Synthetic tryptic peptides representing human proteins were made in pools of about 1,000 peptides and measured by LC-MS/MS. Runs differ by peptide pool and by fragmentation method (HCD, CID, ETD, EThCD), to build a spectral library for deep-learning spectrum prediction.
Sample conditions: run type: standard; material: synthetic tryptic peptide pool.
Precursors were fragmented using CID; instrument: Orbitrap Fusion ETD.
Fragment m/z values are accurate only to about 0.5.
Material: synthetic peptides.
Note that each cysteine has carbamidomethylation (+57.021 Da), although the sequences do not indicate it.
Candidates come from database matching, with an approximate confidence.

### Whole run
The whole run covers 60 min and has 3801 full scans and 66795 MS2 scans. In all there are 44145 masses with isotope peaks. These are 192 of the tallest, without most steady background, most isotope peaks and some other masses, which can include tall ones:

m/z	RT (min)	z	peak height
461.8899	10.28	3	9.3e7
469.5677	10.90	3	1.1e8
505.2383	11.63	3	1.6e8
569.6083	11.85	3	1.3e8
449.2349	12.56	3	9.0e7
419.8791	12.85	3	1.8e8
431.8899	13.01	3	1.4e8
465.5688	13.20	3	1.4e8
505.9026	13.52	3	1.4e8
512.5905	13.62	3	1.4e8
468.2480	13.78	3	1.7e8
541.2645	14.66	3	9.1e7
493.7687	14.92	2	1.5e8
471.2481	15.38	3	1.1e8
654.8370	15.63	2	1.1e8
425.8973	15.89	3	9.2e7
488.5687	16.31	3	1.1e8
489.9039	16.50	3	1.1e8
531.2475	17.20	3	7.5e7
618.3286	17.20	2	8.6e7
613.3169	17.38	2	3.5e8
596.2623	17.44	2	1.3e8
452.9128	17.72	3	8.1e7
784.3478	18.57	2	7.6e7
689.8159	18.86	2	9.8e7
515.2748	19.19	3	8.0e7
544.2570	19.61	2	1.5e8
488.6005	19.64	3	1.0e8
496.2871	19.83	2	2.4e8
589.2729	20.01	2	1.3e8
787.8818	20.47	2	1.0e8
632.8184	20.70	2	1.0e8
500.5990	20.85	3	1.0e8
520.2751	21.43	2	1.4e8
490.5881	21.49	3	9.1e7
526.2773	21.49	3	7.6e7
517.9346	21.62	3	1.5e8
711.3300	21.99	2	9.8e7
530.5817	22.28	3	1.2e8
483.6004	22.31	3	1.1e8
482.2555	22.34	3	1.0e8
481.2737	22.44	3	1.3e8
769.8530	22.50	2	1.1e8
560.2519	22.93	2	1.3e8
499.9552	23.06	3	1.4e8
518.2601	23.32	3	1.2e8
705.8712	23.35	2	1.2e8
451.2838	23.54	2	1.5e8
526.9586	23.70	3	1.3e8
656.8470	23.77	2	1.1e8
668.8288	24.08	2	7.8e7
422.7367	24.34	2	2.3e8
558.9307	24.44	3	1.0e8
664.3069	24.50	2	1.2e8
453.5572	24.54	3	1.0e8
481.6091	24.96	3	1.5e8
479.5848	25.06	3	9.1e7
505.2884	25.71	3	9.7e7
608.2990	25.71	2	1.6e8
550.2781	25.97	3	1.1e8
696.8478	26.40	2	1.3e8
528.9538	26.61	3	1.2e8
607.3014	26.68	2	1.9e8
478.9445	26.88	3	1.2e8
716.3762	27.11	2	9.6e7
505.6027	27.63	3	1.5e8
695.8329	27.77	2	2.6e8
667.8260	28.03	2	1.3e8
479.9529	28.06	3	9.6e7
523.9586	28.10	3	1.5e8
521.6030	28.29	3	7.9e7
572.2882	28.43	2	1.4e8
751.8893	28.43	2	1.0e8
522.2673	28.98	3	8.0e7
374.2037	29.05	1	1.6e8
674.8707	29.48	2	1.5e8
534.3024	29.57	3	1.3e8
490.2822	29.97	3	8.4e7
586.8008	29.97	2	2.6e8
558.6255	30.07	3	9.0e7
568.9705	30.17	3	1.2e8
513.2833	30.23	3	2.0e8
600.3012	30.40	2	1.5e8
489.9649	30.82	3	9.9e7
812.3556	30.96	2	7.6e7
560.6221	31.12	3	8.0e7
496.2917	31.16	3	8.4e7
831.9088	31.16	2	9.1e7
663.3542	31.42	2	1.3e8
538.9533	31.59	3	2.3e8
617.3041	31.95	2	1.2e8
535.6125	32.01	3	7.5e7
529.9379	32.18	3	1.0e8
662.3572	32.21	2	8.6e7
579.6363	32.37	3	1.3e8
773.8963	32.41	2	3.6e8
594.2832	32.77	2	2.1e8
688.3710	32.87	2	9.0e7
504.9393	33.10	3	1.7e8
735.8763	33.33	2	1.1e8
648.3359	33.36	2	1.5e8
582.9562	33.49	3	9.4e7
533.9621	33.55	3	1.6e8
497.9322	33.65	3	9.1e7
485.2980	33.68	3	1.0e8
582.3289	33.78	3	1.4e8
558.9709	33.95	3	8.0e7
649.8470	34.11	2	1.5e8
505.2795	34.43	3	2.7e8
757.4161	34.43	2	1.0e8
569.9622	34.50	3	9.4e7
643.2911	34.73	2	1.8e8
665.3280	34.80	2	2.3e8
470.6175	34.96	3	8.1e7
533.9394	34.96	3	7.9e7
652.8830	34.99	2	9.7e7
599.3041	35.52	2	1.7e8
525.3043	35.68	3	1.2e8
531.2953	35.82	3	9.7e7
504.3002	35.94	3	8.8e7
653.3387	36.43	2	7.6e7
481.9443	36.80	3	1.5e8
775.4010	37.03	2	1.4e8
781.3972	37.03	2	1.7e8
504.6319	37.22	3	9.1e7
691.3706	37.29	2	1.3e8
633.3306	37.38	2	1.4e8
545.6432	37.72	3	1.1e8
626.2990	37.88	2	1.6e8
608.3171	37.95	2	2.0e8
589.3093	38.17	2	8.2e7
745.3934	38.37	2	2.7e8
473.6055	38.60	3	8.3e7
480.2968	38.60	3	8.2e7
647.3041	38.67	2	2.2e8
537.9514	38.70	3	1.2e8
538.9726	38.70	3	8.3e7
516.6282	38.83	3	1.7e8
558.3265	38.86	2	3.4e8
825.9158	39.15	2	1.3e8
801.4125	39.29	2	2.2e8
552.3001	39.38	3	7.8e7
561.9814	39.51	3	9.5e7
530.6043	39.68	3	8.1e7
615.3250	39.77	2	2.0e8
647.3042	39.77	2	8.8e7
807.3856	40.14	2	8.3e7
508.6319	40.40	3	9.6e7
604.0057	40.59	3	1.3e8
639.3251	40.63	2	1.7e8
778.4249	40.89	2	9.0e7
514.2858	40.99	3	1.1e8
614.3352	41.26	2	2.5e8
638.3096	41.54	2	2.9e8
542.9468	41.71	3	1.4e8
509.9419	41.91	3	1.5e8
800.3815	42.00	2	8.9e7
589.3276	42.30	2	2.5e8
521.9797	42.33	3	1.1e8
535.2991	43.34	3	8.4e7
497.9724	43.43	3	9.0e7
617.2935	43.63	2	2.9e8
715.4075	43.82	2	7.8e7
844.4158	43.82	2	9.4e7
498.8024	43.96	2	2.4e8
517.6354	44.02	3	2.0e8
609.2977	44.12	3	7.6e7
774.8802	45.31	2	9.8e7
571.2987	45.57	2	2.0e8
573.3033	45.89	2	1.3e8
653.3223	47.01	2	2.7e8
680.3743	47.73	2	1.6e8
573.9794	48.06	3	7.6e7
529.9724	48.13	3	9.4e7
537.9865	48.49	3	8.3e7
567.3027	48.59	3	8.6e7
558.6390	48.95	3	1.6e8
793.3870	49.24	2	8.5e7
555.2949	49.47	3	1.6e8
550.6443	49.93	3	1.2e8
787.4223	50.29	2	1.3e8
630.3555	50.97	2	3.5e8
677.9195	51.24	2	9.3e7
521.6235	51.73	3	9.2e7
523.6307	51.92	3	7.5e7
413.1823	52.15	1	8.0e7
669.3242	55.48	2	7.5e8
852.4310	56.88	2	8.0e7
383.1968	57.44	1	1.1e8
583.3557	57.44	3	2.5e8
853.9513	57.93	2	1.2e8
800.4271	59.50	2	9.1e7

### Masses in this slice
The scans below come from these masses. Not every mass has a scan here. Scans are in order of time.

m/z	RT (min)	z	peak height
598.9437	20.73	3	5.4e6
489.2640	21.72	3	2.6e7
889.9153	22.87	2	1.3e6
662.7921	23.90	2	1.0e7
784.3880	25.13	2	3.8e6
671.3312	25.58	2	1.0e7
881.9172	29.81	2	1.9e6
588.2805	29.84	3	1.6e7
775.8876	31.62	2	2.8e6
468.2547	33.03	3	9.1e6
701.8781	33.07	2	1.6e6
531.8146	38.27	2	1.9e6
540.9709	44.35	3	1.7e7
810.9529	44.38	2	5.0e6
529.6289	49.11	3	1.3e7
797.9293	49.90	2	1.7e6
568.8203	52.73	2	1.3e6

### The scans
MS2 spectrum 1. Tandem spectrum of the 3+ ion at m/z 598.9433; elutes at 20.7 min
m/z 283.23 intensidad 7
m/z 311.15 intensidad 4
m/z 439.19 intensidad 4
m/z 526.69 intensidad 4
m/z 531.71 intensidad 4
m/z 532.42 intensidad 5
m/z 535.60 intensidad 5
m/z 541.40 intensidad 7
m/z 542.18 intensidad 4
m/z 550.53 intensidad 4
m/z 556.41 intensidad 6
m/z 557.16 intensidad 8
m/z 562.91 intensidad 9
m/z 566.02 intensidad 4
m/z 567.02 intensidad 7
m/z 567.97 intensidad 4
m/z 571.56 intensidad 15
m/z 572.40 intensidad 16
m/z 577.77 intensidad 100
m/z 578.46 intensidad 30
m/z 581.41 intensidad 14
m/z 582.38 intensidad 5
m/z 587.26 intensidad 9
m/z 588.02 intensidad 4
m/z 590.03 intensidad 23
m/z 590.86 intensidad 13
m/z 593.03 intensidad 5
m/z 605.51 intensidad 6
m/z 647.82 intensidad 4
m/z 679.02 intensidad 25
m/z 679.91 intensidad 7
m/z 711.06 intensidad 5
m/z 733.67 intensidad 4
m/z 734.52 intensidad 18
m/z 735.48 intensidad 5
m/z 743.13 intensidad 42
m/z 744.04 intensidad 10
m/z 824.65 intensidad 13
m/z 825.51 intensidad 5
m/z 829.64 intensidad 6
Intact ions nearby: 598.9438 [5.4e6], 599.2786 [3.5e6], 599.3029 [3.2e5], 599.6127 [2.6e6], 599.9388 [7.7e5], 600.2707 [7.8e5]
Marked peaks:
y9++	531.71
y10++ +F	605.51
y11++ +M[Oxidation]	679.02
y12++ +Q	743.13
y13++ +Y	824.65
b2 +M[Oxidation]Y	311.15
b3 +Q	439.19
b9++	590.03
Sequence: M[Oxidation]YQM[Oxidation]FNETTSQVRK (prob. 90%)

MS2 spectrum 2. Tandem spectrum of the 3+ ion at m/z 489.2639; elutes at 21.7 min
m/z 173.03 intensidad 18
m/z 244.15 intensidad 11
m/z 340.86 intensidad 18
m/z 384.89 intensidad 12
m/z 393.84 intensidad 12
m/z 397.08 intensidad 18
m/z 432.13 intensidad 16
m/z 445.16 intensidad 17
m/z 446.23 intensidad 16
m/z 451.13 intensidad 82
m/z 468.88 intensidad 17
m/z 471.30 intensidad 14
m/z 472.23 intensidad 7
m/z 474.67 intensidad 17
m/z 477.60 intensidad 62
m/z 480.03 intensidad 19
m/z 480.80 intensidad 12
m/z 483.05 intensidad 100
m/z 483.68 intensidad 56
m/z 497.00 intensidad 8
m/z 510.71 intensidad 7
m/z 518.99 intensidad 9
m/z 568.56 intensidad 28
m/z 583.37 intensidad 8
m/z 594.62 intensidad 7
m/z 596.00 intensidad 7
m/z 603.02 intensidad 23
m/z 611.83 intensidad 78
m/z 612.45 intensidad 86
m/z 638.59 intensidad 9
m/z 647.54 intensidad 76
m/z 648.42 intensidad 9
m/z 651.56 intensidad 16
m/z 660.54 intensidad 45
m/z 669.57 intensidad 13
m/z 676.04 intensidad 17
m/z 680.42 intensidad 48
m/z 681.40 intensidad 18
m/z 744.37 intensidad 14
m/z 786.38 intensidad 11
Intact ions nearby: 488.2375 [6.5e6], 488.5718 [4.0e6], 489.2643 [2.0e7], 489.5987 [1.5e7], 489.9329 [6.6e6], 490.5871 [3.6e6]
Marked peaks:
y5	583.37
y6 +P	680.42
y9++ +RVT	518.99
y10++ +V	568.56
y11++ +S	611.83
y12++ +A	647.54
y13++ +G	676.04
y13+++	451.13
b2 +DG	173.03
b3 +A	244.15
b8	786.38
b8++	393.84
b10++ +PH	510.71
b12++ +GL	596.00
b13++ +E	660.54
b8-H2O++	384.89
p-H2O+++	483.68
y6 13C	681.40
Sequence: DGASVRVTPHGLEK (prob. 99%)

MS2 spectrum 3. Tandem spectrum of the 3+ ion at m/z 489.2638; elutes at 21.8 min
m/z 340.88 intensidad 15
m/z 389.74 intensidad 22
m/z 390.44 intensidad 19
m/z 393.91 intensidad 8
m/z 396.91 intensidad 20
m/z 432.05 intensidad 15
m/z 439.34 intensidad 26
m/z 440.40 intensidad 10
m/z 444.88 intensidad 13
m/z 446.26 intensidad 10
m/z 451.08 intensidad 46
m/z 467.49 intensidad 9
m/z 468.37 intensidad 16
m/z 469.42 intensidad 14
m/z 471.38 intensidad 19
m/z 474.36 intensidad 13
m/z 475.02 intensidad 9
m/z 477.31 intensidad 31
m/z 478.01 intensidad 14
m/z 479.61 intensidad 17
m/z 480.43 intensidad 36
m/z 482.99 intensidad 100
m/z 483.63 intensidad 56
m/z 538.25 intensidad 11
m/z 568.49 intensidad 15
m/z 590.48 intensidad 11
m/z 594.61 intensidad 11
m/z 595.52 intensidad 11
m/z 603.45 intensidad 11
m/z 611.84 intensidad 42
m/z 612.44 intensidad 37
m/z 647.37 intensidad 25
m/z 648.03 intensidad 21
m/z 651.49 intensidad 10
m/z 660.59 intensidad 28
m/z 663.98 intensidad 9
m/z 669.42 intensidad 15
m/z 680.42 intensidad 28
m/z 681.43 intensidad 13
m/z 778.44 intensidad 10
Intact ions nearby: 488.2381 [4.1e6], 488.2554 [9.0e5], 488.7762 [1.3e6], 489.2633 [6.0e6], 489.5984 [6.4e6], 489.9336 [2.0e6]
The same precursor as scan 2 and at about the same time. Shared peaks include that scan's b8++, b13++, y6, y10++, y11++, y12++ and y13+++.
Marked peaks:
y4	446.26
y6 +PH	680.42
y10++	568.49
y11++ +S	611.84
y12++ +A	647.37
y13+++ +G	451.08
b8++	393.91
b13++	660.59
p-H2O+++	483.63
y6 13C	681.43
Sequence: DGASVRVTPHGLEK (prob. 99%)

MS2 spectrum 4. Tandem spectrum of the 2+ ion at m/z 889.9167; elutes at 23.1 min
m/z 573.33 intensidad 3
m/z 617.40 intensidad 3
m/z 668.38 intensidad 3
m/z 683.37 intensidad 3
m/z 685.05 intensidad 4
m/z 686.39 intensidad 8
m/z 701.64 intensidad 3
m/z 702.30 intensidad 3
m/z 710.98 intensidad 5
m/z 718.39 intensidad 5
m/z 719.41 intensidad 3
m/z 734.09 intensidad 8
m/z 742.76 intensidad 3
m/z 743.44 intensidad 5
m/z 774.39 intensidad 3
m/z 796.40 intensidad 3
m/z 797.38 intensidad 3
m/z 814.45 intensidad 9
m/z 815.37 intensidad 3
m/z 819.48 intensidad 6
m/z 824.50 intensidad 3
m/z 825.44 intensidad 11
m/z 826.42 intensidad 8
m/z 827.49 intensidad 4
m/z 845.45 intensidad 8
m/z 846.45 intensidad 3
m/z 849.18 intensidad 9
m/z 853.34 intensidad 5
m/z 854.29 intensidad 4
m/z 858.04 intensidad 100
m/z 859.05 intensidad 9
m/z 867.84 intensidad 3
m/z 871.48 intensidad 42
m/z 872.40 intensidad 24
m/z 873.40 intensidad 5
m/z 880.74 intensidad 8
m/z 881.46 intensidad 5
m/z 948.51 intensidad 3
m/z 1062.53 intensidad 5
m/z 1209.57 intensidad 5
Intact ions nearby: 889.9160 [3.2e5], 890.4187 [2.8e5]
Marked peaks:
y5	617.40
y6 +T	718.39
y7 +T	819.48
y8 +E	948.51
y9 +N	1062.53
y10 +F	1209.57
b6-NH3	814.45
p-H2O++	880.74
y6 13C	719.41
b6-NH3 13C	815.37
Sequence: MYQM[Oxidation]FNETTSQVRK (prob. 85%); else something unlisted (prob. 15%)

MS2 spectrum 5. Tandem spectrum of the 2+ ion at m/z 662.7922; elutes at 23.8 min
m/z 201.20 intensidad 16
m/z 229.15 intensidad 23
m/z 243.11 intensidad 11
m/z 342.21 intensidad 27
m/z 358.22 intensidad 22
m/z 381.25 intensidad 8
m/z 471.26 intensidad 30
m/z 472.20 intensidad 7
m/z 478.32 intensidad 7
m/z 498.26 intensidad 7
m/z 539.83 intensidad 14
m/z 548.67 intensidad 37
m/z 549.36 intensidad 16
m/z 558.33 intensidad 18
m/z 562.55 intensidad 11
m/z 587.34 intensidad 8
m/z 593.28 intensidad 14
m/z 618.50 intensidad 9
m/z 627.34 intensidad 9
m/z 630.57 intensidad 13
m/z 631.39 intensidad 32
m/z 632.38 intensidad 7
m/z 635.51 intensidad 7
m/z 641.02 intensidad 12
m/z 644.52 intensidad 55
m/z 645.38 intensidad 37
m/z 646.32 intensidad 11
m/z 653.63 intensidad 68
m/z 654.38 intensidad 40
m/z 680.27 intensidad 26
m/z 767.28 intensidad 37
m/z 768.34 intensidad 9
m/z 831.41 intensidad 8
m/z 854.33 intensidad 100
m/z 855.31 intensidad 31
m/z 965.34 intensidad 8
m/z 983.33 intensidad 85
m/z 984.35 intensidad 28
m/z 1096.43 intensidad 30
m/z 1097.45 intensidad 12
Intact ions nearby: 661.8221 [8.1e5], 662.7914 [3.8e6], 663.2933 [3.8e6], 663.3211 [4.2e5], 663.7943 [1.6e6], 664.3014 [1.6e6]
Marked peaks:
y4	478.32
y5 +D	593.28
y6 +S	680.27
y7 +S	767.28
y8 +S	854.33
y9 +E	983.33
y10 +L	1096.43
y10++	548.67
b2 +DL	229.15
b3 +L	342.21
b4 +E	471.26
b5 +S	558.33
y9-H2O	965.34
y10-H2O++	539.83
b6-H2O	627.34
a2	201.20
p-H2O++	653.63
b4 13C	472.20
y7 13C	768.34
y8 13C	855.31
y9 13C	984.35
y10 13C	1097.45
Sequence: DLLESSSDSDEK (prob. 99%)

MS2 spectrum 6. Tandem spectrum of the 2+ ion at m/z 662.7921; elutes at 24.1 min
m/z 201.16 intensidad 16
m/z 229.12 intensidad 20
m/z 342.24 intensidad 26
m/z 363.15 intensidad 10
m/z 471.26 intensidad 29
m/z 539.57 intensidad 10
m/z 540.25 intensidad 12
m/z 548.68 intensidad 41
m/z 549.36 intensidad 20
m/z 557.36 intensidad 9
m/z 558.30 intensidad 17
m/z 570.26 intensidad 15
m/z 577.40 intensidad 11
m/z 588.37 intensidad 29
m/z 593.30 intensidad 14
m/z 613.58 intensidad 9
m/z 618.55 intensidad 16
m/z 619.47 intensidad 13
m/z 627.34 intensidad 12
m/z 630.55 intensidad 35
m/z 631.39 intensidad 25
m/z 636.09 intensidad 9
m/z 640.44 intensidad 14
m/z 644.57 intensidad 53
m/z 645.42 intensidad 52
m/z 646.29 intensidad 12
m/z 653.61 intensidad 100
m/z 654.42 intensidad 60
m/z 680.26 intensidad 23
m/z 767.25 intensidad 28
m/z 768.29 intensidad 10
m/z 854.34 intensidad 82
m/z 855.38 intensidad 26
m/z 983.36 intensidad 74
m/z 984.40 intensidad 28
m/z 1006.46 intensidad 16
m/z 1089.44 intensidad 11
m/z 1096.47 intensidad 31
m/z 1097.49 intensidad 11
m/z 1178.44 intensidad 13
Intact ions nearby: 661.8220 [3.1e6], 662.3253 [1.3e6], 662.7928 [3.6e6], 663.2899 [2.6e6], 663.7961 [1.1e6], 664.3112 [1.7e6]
Same precursor as scan 5 and at about the same time. Shared peaks include that scan's b5, y5, y6, y7, y8, y9, y10 and y10++.
Marked peaks:
y5	593.30
y6 +S	680.26
y7 +S	767.25
y8 +S	854.34
y9 +E	983.36
y10 +L	1096.47
y10++	548.68
b2 +DL	229.12
b3 +L	342.24
b4 +E	471.26
b5 +S	558.30
b11	1178.44
b5-H2O	540.25
b6-H2O	627.34
a2	201.16
p-H2O++	653.61
y7 13C	768.29
y8 13C	855.38
y9 13C	984.40
y10 13C	1097.49
Sequence: DLLESSSDSDEK (prob. 99%)

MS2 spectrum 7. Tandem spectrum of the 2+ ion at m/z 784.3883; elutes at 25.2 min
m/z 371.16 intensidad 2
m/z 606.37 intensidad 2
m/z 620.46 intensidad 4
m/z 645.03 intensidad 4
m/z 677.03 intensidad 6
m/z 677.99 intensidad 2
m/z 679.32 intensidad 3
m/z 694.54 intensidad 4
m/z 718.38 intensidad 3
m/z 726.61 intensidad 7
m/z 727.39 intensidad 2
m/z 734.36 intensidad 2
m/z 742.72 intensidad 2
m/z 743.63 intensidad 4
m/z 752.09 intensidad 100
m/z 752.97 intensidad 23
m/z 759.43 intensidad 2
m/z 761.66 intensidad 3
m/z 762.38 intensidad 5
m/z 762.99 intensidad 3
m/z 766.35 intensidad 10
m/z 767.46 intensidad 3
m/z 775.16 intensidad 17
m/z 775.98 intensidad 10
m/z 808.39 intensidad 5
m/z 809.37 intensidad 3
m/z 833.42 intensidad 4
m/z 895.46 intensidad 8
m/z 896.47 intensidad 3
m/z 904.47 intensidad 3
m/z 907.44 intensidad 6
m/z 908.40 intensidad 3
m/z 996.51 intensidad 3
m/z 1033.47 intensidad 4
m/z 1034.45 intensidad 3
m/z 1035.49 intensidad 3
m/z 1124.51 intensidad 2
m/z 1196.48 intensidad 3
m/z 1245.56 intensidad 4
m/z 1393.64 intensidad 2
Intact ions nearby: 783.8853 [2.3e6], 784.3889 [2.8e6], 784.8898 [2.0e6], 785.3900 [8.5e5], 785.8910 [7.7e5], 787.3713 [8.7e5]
Marked peaks:
y6	679.32
y7 +E	808.39
y8 +V	907.44
y9 +K	1035.49
y11++ +GM[Oxidation]	620.46
y12++ +L	677.03
y13++ +V	726.61
b7	759.43
p-H2O++	775.16
y7 13C	809.37
y8 13C	908.40
Sequence: DVLGM[Oxidation]KVESCSVAR as its M+1 isotope (prob. 99%)

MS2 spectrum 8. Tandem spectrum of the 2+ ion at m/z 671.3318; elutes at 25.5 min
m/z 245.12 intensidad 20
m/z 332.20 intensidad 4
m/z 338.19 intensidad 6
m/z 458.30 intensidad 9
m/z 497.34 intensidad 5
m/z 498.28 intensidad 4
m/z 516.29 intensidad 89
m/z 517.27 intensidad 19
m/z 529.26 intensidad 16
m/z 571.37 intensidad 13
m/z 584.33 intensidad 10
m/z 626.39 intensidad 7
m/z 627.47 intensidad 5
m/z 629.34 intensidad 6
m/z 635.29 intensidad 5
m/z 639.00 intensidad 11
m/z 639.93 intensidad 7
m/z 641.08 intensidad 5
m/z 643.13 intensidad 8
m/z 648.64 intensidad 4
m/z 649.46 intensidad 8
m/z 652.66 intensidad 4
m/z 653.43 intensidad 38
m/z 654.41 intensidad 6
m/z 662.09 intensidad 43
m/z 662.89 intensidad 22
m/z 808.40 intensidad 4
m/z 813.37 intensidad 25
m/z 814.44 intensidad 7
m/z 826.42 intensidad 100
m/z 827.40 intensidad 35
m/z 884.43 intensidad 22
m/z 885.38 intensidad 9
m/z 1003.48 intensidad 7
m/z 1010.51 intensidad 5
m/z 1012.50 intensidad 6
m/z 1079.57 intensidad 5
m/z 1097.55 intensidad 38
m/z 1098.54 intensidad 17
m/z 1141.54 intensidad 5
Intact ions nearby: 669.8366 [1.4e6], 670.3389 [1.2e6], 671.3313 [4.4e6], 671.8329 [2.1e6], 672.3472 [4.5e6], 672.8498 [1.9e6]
Marked peaks:
y2 +PE	245.12
y3 +S	332.20
y5 +PS	516.29
y6 +L	629.34
y8 +PS	813.37
y9 +A	884.43
y10 +K	1012.50
y11 +E	1141.54
y11++	571.37
b4	458.30
b5 +A	529.26
b6 +P	626.39
b8 +SL	826.42
b10 +PS	1010.51
b11 +S	1097.55
b8-H2O	808.40
b11-H2O	1079.57
p-H2O++	662.09
y5 13C	517.27
y8 13C	814.44
b8 13C	827.40
y9 13C	885.38
b11 13C	1098.54
Sequence: AEEKAPSLPSSPE (prob. 99%)

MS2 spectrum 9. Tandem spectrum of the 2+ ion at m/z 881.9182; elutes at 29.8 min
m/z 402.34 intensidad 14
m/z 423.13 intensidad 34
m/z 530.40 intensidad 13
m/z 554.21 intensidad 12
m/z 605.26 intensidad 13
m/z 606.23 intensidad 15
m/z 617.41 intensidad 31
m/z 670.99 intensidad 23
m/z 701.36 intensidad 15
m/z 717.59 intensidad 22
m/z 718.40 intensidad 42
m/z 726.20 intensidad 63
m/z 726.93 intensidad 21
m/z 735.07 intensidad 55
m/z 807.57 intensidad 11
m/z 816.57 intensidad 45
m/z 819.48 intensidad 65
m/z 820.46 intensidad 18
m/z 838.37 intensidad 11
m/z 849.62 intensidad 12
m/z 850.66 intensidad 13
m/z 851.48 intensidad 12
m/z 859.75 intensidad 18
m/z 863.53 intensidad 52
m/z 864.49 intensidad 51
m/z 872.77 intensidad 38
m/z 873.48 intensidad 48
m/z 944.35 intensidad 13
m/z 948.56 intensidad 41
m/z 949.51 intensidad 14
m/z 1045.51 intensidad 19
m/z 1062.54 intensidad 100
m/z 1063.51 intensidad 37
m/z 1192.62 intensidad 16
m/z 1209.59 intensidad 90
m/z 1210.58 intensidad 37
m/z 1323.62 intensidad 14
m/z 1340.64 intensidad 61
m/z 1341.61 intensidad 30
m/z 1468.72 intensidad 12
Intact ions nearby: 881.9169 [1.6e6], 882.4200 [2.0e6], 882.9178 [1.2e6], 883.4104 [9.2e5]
Compared with scan 4, this peptide measures about 16.00 Da lighter. Shared peaks include scan 4's y5, y6, y7, y8, y9 and y10.
Marked peaks:
y3 +VRK	402.34
y4 +Q	530.40
y5 +S	617.41
y6 +T	718.40
y7 +T	819.48
y8 +E	948.56
y9 +N	1062.54
y10 +F	1209.59
y10++	605.26
y11 +M	1340.64
y11++	670.99
y12 +Q	1468.72
y12++	735.07
y13++ +Y	816.57
b3 +MYQ	423.13
b4 +M	554.21
b7 +FNE	944.35
y10-NH3	1192.62
y11-NH3	1323.62
y13-H2O++	807.57
b5 or y6-NH3	701.36
y9-NH3 or b8	1045.51
p-H2O++	872.77
y7 13C	820.46
y8 13C	949.51
y9 13C	1063.51
y10 13C	1210.58
y11 13C	1341.61
Sequence: MYQMFNETTSQVRK (prob. 99%)

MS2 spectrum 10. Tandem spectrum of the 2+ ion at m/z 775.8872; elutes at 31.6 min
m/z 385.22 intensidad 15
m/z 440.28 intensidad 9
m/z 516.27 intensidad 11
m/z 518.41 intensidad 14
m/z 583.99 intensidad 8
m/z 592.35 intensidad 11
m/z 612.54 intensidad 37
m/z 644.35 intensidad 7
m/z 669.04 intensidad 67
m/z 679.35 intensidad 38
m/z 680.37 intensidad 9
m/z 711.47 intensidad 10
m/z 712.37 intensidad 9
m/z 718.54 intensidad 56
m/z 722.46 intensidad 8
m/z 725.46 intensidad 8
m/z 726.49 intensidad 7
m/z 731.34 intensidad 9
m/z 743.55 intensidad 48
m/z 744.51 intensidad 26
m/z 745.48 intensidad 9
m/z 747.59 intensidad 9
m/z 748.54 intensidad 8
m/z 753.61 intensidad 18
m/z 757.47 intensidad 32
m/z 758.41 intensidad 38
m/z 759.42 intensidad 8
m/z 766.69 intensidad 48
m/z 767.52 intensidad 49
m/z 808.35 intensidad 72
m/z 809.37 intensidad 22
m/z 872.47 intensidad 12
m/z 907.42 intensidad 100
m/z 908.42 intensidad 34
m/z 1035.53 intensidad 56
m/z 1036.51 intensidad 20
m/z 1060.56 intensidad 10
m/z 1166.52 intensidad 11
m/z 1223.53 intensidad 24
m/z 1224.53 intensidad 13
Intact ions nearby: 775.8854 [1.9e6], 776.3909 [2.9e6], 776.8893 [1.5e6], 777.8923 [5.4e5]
Marked peaks:
y5	592.35
y6 +S	679.35
y7 +E	808.35
y8 +V	907.42
y9 +K	1035.53
y9++	518.41
y10 +M	1166.52
y10++	583.99
y11 +G	1223.53
y11++	612.54
y12++ +L	669.04
y13++ +V	718.54
b4	385.22
b5 +M	516.27
b6 +K	644.35
b7 +V	743.55
b8 +E	872.47
b7-H2O	725.46
p-H2O++	766.69
y6 13C	680.37
b7 13C	744.51
y7 13C	809.37
y8 13C	908.42
y9 13C	1036.51
y11 13C	1224.53
Sequence: DVLGMKVESCSVAR (prob. 99%)

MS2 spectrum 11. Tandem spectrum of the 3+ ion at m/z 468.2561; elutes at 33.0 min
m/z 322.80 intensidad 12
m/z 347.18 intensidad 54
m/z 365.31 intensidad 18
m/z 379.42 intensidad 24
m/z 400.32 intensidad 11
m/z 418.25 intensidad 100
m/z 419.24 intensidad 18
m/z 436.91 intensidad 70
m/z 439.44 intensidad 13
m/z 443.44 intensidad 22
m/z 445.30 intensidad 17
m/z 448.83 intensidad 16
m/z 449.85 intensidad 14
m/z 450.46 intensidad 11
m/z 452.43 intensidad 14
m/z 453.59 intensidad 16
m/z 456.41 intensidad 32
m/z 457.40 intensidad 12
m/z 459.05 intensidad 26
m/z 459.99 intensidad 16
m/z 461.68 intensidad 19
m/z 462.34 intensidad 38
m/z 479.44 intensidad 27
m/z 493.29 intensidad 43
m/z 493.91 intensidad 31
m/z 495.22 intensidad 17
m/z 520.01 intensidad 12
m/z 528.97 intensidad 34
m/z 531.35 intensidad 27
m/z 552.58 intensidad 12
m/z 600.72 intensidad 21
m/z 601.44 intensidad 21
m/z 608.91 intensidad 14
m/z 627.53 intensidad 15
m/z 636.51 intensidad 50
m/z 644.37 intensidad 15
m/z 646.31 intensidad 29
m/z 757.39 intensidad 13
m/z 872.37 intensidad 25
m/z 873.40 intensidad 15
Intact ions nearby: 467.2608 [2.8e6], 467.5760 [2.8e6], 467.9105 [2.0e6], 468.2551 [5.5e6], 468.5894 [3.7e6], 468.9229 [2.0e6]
Marked peaks:
y3 +TAR	347.18
y4 +A	418.25
y5 +L	531.35
y6 +D	646.31
y12++	636.51
b6	644.37
b6++	322.80
b7 +L	757.39
b7++	379.42
b8 +D	872.37
b8++	436.91
b9++ +L	493.29
b10++ +A	528.97
p-H2O+++	462.34
y4 13C	419.24
b8 13C	873.40
Sequence: MADRVALDLATAR (prob. 99%)

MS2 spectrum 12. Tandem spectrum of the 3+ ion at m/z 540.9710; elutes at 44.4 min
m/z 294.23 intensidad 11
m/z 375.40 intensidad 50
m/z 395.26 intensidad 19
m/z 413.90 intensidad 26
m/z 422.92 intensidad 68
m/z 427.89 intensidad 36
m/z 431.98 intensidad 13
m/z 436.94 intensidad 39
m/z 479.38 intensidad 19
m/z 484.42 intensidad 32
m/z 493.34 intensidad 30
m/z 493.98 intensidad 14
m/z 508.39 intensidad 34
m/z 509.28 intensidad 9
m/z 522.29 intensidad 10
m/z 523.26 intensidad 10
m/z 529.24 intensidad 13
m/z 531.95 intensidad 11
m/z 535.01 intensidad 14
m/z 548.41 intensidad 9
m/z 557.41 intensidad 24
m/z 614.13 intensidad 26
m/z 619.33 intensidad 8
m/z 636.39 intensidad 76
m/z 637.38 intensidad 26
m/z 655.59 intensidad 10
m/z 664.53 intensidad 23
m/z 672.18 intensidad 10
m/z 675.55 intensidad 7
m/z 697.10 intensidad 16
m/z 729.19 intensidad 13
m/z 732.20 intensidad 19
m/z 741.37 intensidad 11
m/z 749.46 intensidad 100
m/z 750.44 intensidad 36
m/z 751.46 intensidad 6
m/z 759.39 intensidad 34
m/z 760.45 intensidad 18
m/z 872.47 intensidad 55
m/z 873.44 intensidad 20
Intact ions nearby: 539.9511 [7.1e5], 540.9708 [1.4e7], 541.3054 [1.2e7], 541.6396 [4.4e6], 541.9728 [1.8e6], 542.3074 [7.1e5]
Marked peaks:
y2 +FK	294.23
y3 +T	395.26
y4 +L	508.39
y5 +Q	636.39
y6 +L	749.46
y6++	375.40
y7++ +I	431.98
y11++	675.55
y12++ +I	732.20
b7	759.39
b8 +I	872.47
b8++	436.94
b9++ +L	493.34
b11++ +QL	614.13
b12++ +T	664.53
y5-NH3	619.33
b7-H2O	741.37
b8-H2O++	427.89
b9-H2O++	484.42
b10-H2O++	548.41
b12-H2O++	655.59
b5 or b10++	557.41
p-H2O+++	535.01
y4 13C	509.28
y5 13C	637.38
y6 13C	750.44
b8 13C	873.44
Sequence: TGIREDSILQLTFK (prob. 99%)

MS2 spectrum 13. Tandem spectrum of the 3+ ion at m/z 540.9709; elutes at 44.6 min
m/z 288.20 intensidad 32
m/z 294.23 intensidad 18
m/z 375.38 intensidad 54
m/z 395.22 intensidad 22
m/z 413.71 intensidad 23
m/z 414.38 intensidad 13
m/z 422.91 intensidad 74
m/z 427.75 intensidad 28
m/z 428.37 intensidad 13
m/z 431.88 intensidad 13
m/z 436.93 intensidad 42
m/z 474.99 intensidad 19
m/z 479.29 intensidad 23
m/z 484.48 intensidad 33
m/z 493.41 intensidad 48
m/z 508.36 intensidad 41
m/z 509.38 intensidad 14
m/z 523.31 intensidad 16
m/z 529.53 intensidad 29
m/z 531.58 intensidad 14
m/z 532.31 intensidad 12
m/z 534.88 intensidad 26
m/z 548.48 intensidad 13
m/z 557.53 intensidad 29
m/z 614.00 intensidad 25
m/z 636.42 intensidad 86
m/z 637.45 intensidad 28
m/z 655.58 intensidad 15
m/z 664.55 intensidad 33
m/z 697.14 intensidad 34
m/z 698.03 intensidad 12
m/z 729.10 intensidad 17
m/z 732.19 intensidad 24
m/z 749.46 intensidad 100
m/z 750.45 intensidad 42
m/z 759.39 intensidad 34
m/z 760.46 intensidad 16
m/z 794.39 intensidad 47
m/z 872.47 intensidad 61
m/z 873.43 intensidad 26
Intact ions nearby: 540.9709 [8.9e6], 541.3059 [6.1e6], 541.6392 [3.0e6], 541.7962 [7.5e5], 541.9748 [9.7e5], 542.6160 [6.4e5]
The same precursor as scan 12 and at about the same time. Recurring here: scan 12's y2, y3, y4, y5, y6, y6++, y7++ and y12++.
Marked peaks:
y2 +FK	294.23
y3 +T	395.22
y4 +L	508.36
y5 +Q	636.42
y6 +L	749.46
y6++	375.38
y7++ +I	431.88
y12++	732.19
b7	759.39
b8 +I	872.47
b8++	436.93
b9++ +L	493.41
b10++ +Q	557.53
b11++ +L	614.00
b12++ +T	664.55
b8-H2O++	427.75
b9-H2O++	484.48
b10-H2O++	548.48
b12-H2O++	655.58
b13-H2O++	729.10
y4 13C	509.38
y5 13C	637.45
y6 13C	750.45
b8 13C	873.43
Sequence: TGIREDSILQLTFK (prob. 99%)

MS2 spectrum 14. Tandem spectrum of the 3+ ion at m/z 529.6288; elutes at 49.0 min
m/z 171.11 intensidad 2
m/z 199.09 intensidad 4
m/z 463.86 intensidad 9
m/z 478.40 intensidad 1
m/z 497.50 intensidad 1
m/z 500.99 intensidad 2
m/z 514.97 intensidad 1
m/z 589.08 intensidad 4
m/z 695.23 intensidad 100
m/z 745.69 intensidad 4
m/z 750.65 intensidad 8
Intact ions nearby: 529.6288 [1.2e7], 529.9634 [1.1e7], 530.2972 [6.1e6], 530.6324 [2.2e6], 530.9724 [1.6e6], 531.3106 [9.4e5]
Marked peaks:
y9++	589.08
y11++ +PD	695.23
y11+++	463.86
y12++ +T	745.69
b2 +PT	199.09
a2	171.11
Sequence: PTPDLFLLPDRFR (prob. 80%); else something unlisted (prob. 20%)

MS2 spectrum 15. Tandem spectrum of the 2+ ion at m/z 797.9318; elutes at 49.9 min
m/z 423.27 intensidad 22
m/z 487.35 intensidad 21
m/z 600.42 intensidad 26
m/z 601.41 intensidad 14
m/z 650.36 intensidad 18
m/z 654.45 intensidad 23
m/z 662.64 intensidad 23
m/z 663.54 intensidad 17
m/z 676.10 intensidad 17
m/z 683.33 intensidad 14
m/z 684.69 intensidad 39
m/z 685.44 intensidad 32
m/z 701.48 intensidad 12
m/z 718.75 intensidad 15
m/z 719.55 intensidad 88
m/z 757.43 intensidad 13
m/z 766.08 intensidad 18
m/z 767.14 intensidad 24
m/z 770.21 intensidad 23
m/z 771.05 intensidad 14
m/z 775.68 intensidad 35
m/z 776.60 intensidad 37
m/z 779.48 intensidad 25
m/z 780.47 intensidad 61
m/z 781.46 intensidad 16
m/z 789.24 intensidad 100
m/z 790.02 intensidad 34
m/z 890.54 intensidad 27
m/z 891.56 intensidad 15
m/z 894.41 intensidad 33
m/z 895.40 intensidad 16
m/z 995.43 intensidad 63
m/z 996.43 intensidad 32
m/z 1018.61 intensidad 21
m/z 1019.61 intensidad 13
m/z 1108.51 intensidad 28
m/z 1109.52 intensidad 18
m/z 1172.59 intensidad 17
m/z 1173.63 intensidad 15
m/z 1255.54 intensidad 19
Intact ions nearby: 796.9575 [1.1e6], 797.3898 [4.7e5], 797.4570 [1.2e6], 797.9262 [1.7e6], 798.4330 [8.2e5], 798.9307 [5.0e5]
Marked peaks:
y3 +M[Oxidation]TR	423.27
y5 +NI	650.36
y6 +E	779.48
y7 +D	894.41
y8 +T	995.43
y9 +L	1108.51
y10 +F	1255.54
y11++ +L	684.69
b4	487.35
b5 +L	600.42
b6 +T	701.48
b10	1172.59
p-H2O++	789.24
y7 13C	895.40
y8 13C	996.43
y9 13C	1109.52
b10 13C	1173.63
Sequence: LILFLTDENIM[Oxidation]TR (prob. 99%)

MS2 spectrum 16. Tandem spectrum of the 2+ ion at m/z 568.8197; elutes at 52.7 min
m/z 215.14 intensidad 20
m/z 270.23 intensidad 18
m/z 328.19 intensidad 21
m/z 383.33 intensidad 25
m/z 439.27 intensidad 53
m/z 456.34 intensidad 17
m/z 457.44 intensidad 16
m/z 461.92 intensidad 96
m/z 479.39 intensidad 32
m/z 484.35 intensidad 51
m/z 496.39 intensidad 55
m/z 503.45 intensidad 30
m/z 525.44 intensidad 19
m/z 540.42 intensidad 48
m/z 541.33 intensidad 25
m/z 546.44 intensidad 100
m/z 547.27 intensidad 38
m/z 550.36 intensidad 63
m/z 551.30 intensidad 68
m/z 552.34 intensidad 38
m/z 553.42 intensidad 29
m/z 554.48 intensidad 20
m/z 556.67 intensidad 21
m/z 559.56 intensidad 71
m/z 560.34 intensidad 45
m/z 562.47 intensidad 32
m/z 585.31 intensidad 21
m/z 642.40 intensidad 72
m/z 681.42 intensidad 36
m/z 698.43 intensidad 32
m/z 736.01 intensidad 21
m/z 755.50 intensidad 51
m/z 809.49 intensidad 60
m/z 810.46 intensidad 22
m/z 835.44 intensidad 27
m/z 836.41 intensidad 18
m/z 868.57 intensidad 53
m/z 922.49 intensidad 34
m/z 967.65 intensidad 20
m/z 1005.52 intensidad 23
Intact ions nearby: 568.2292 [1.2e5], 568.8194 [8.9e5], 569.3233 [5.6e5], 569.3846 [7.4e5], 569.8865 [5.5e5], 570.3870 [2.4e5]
Marked peaks:
y4	439.27
y5 +L	552.34
y6 +E	681.42
y7 +Q	809.49
y8 +I	922.49
y8++	461.92
b2 +DV	215.14
b3 +I	328.19
b4 +Q	456.34
b5 +E	585.31
b6 +L	698.43
b7 +H	835.44
b9 +LG	1005.52
b9++	503.45
p-H2O++	559.56
y7 13C	810.46
b7 13C	836.41
Sequence: DVIQELHLGL (prob. 99%)

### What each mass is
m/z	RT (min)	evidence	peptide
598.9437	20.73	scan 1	M[Oxidation]YQM[Oxidation]FNETTSQVRK
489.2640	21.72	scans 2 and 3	DGASVRVTPHGLEK
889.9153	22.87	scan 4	MYQM[Oxidation]FNETTSQVRK
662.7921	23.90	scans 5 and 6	DLLESSSDSDEK
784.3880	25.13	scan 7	DVLGM[Oxidation]KVESCSVAR as its M+1 isotope
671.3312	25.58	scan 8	AEEKAPSLPSSPE
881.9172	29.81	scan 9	MYQMFNETTSQVRK
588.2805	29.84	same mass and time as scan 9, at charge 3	MYQMFNETTSQVRK
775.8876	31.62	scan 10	DVLGMKVESCSVAR
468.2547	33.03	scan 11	MADRVALDLATAR
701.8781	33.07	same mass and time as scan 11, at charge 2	MADRVALDLATAR
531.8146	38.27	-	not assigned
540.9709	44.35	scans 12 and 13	TGIREDSILQLTFK
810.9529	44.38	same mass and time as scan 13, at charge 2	TGIREDSILQLTFK
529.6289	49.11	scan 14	PTPDLFLLPDRFR (uncertain)
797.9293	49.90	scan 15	LILFLTDENIM[Oxidation]TR
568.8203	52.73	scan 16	DVIQELHLGL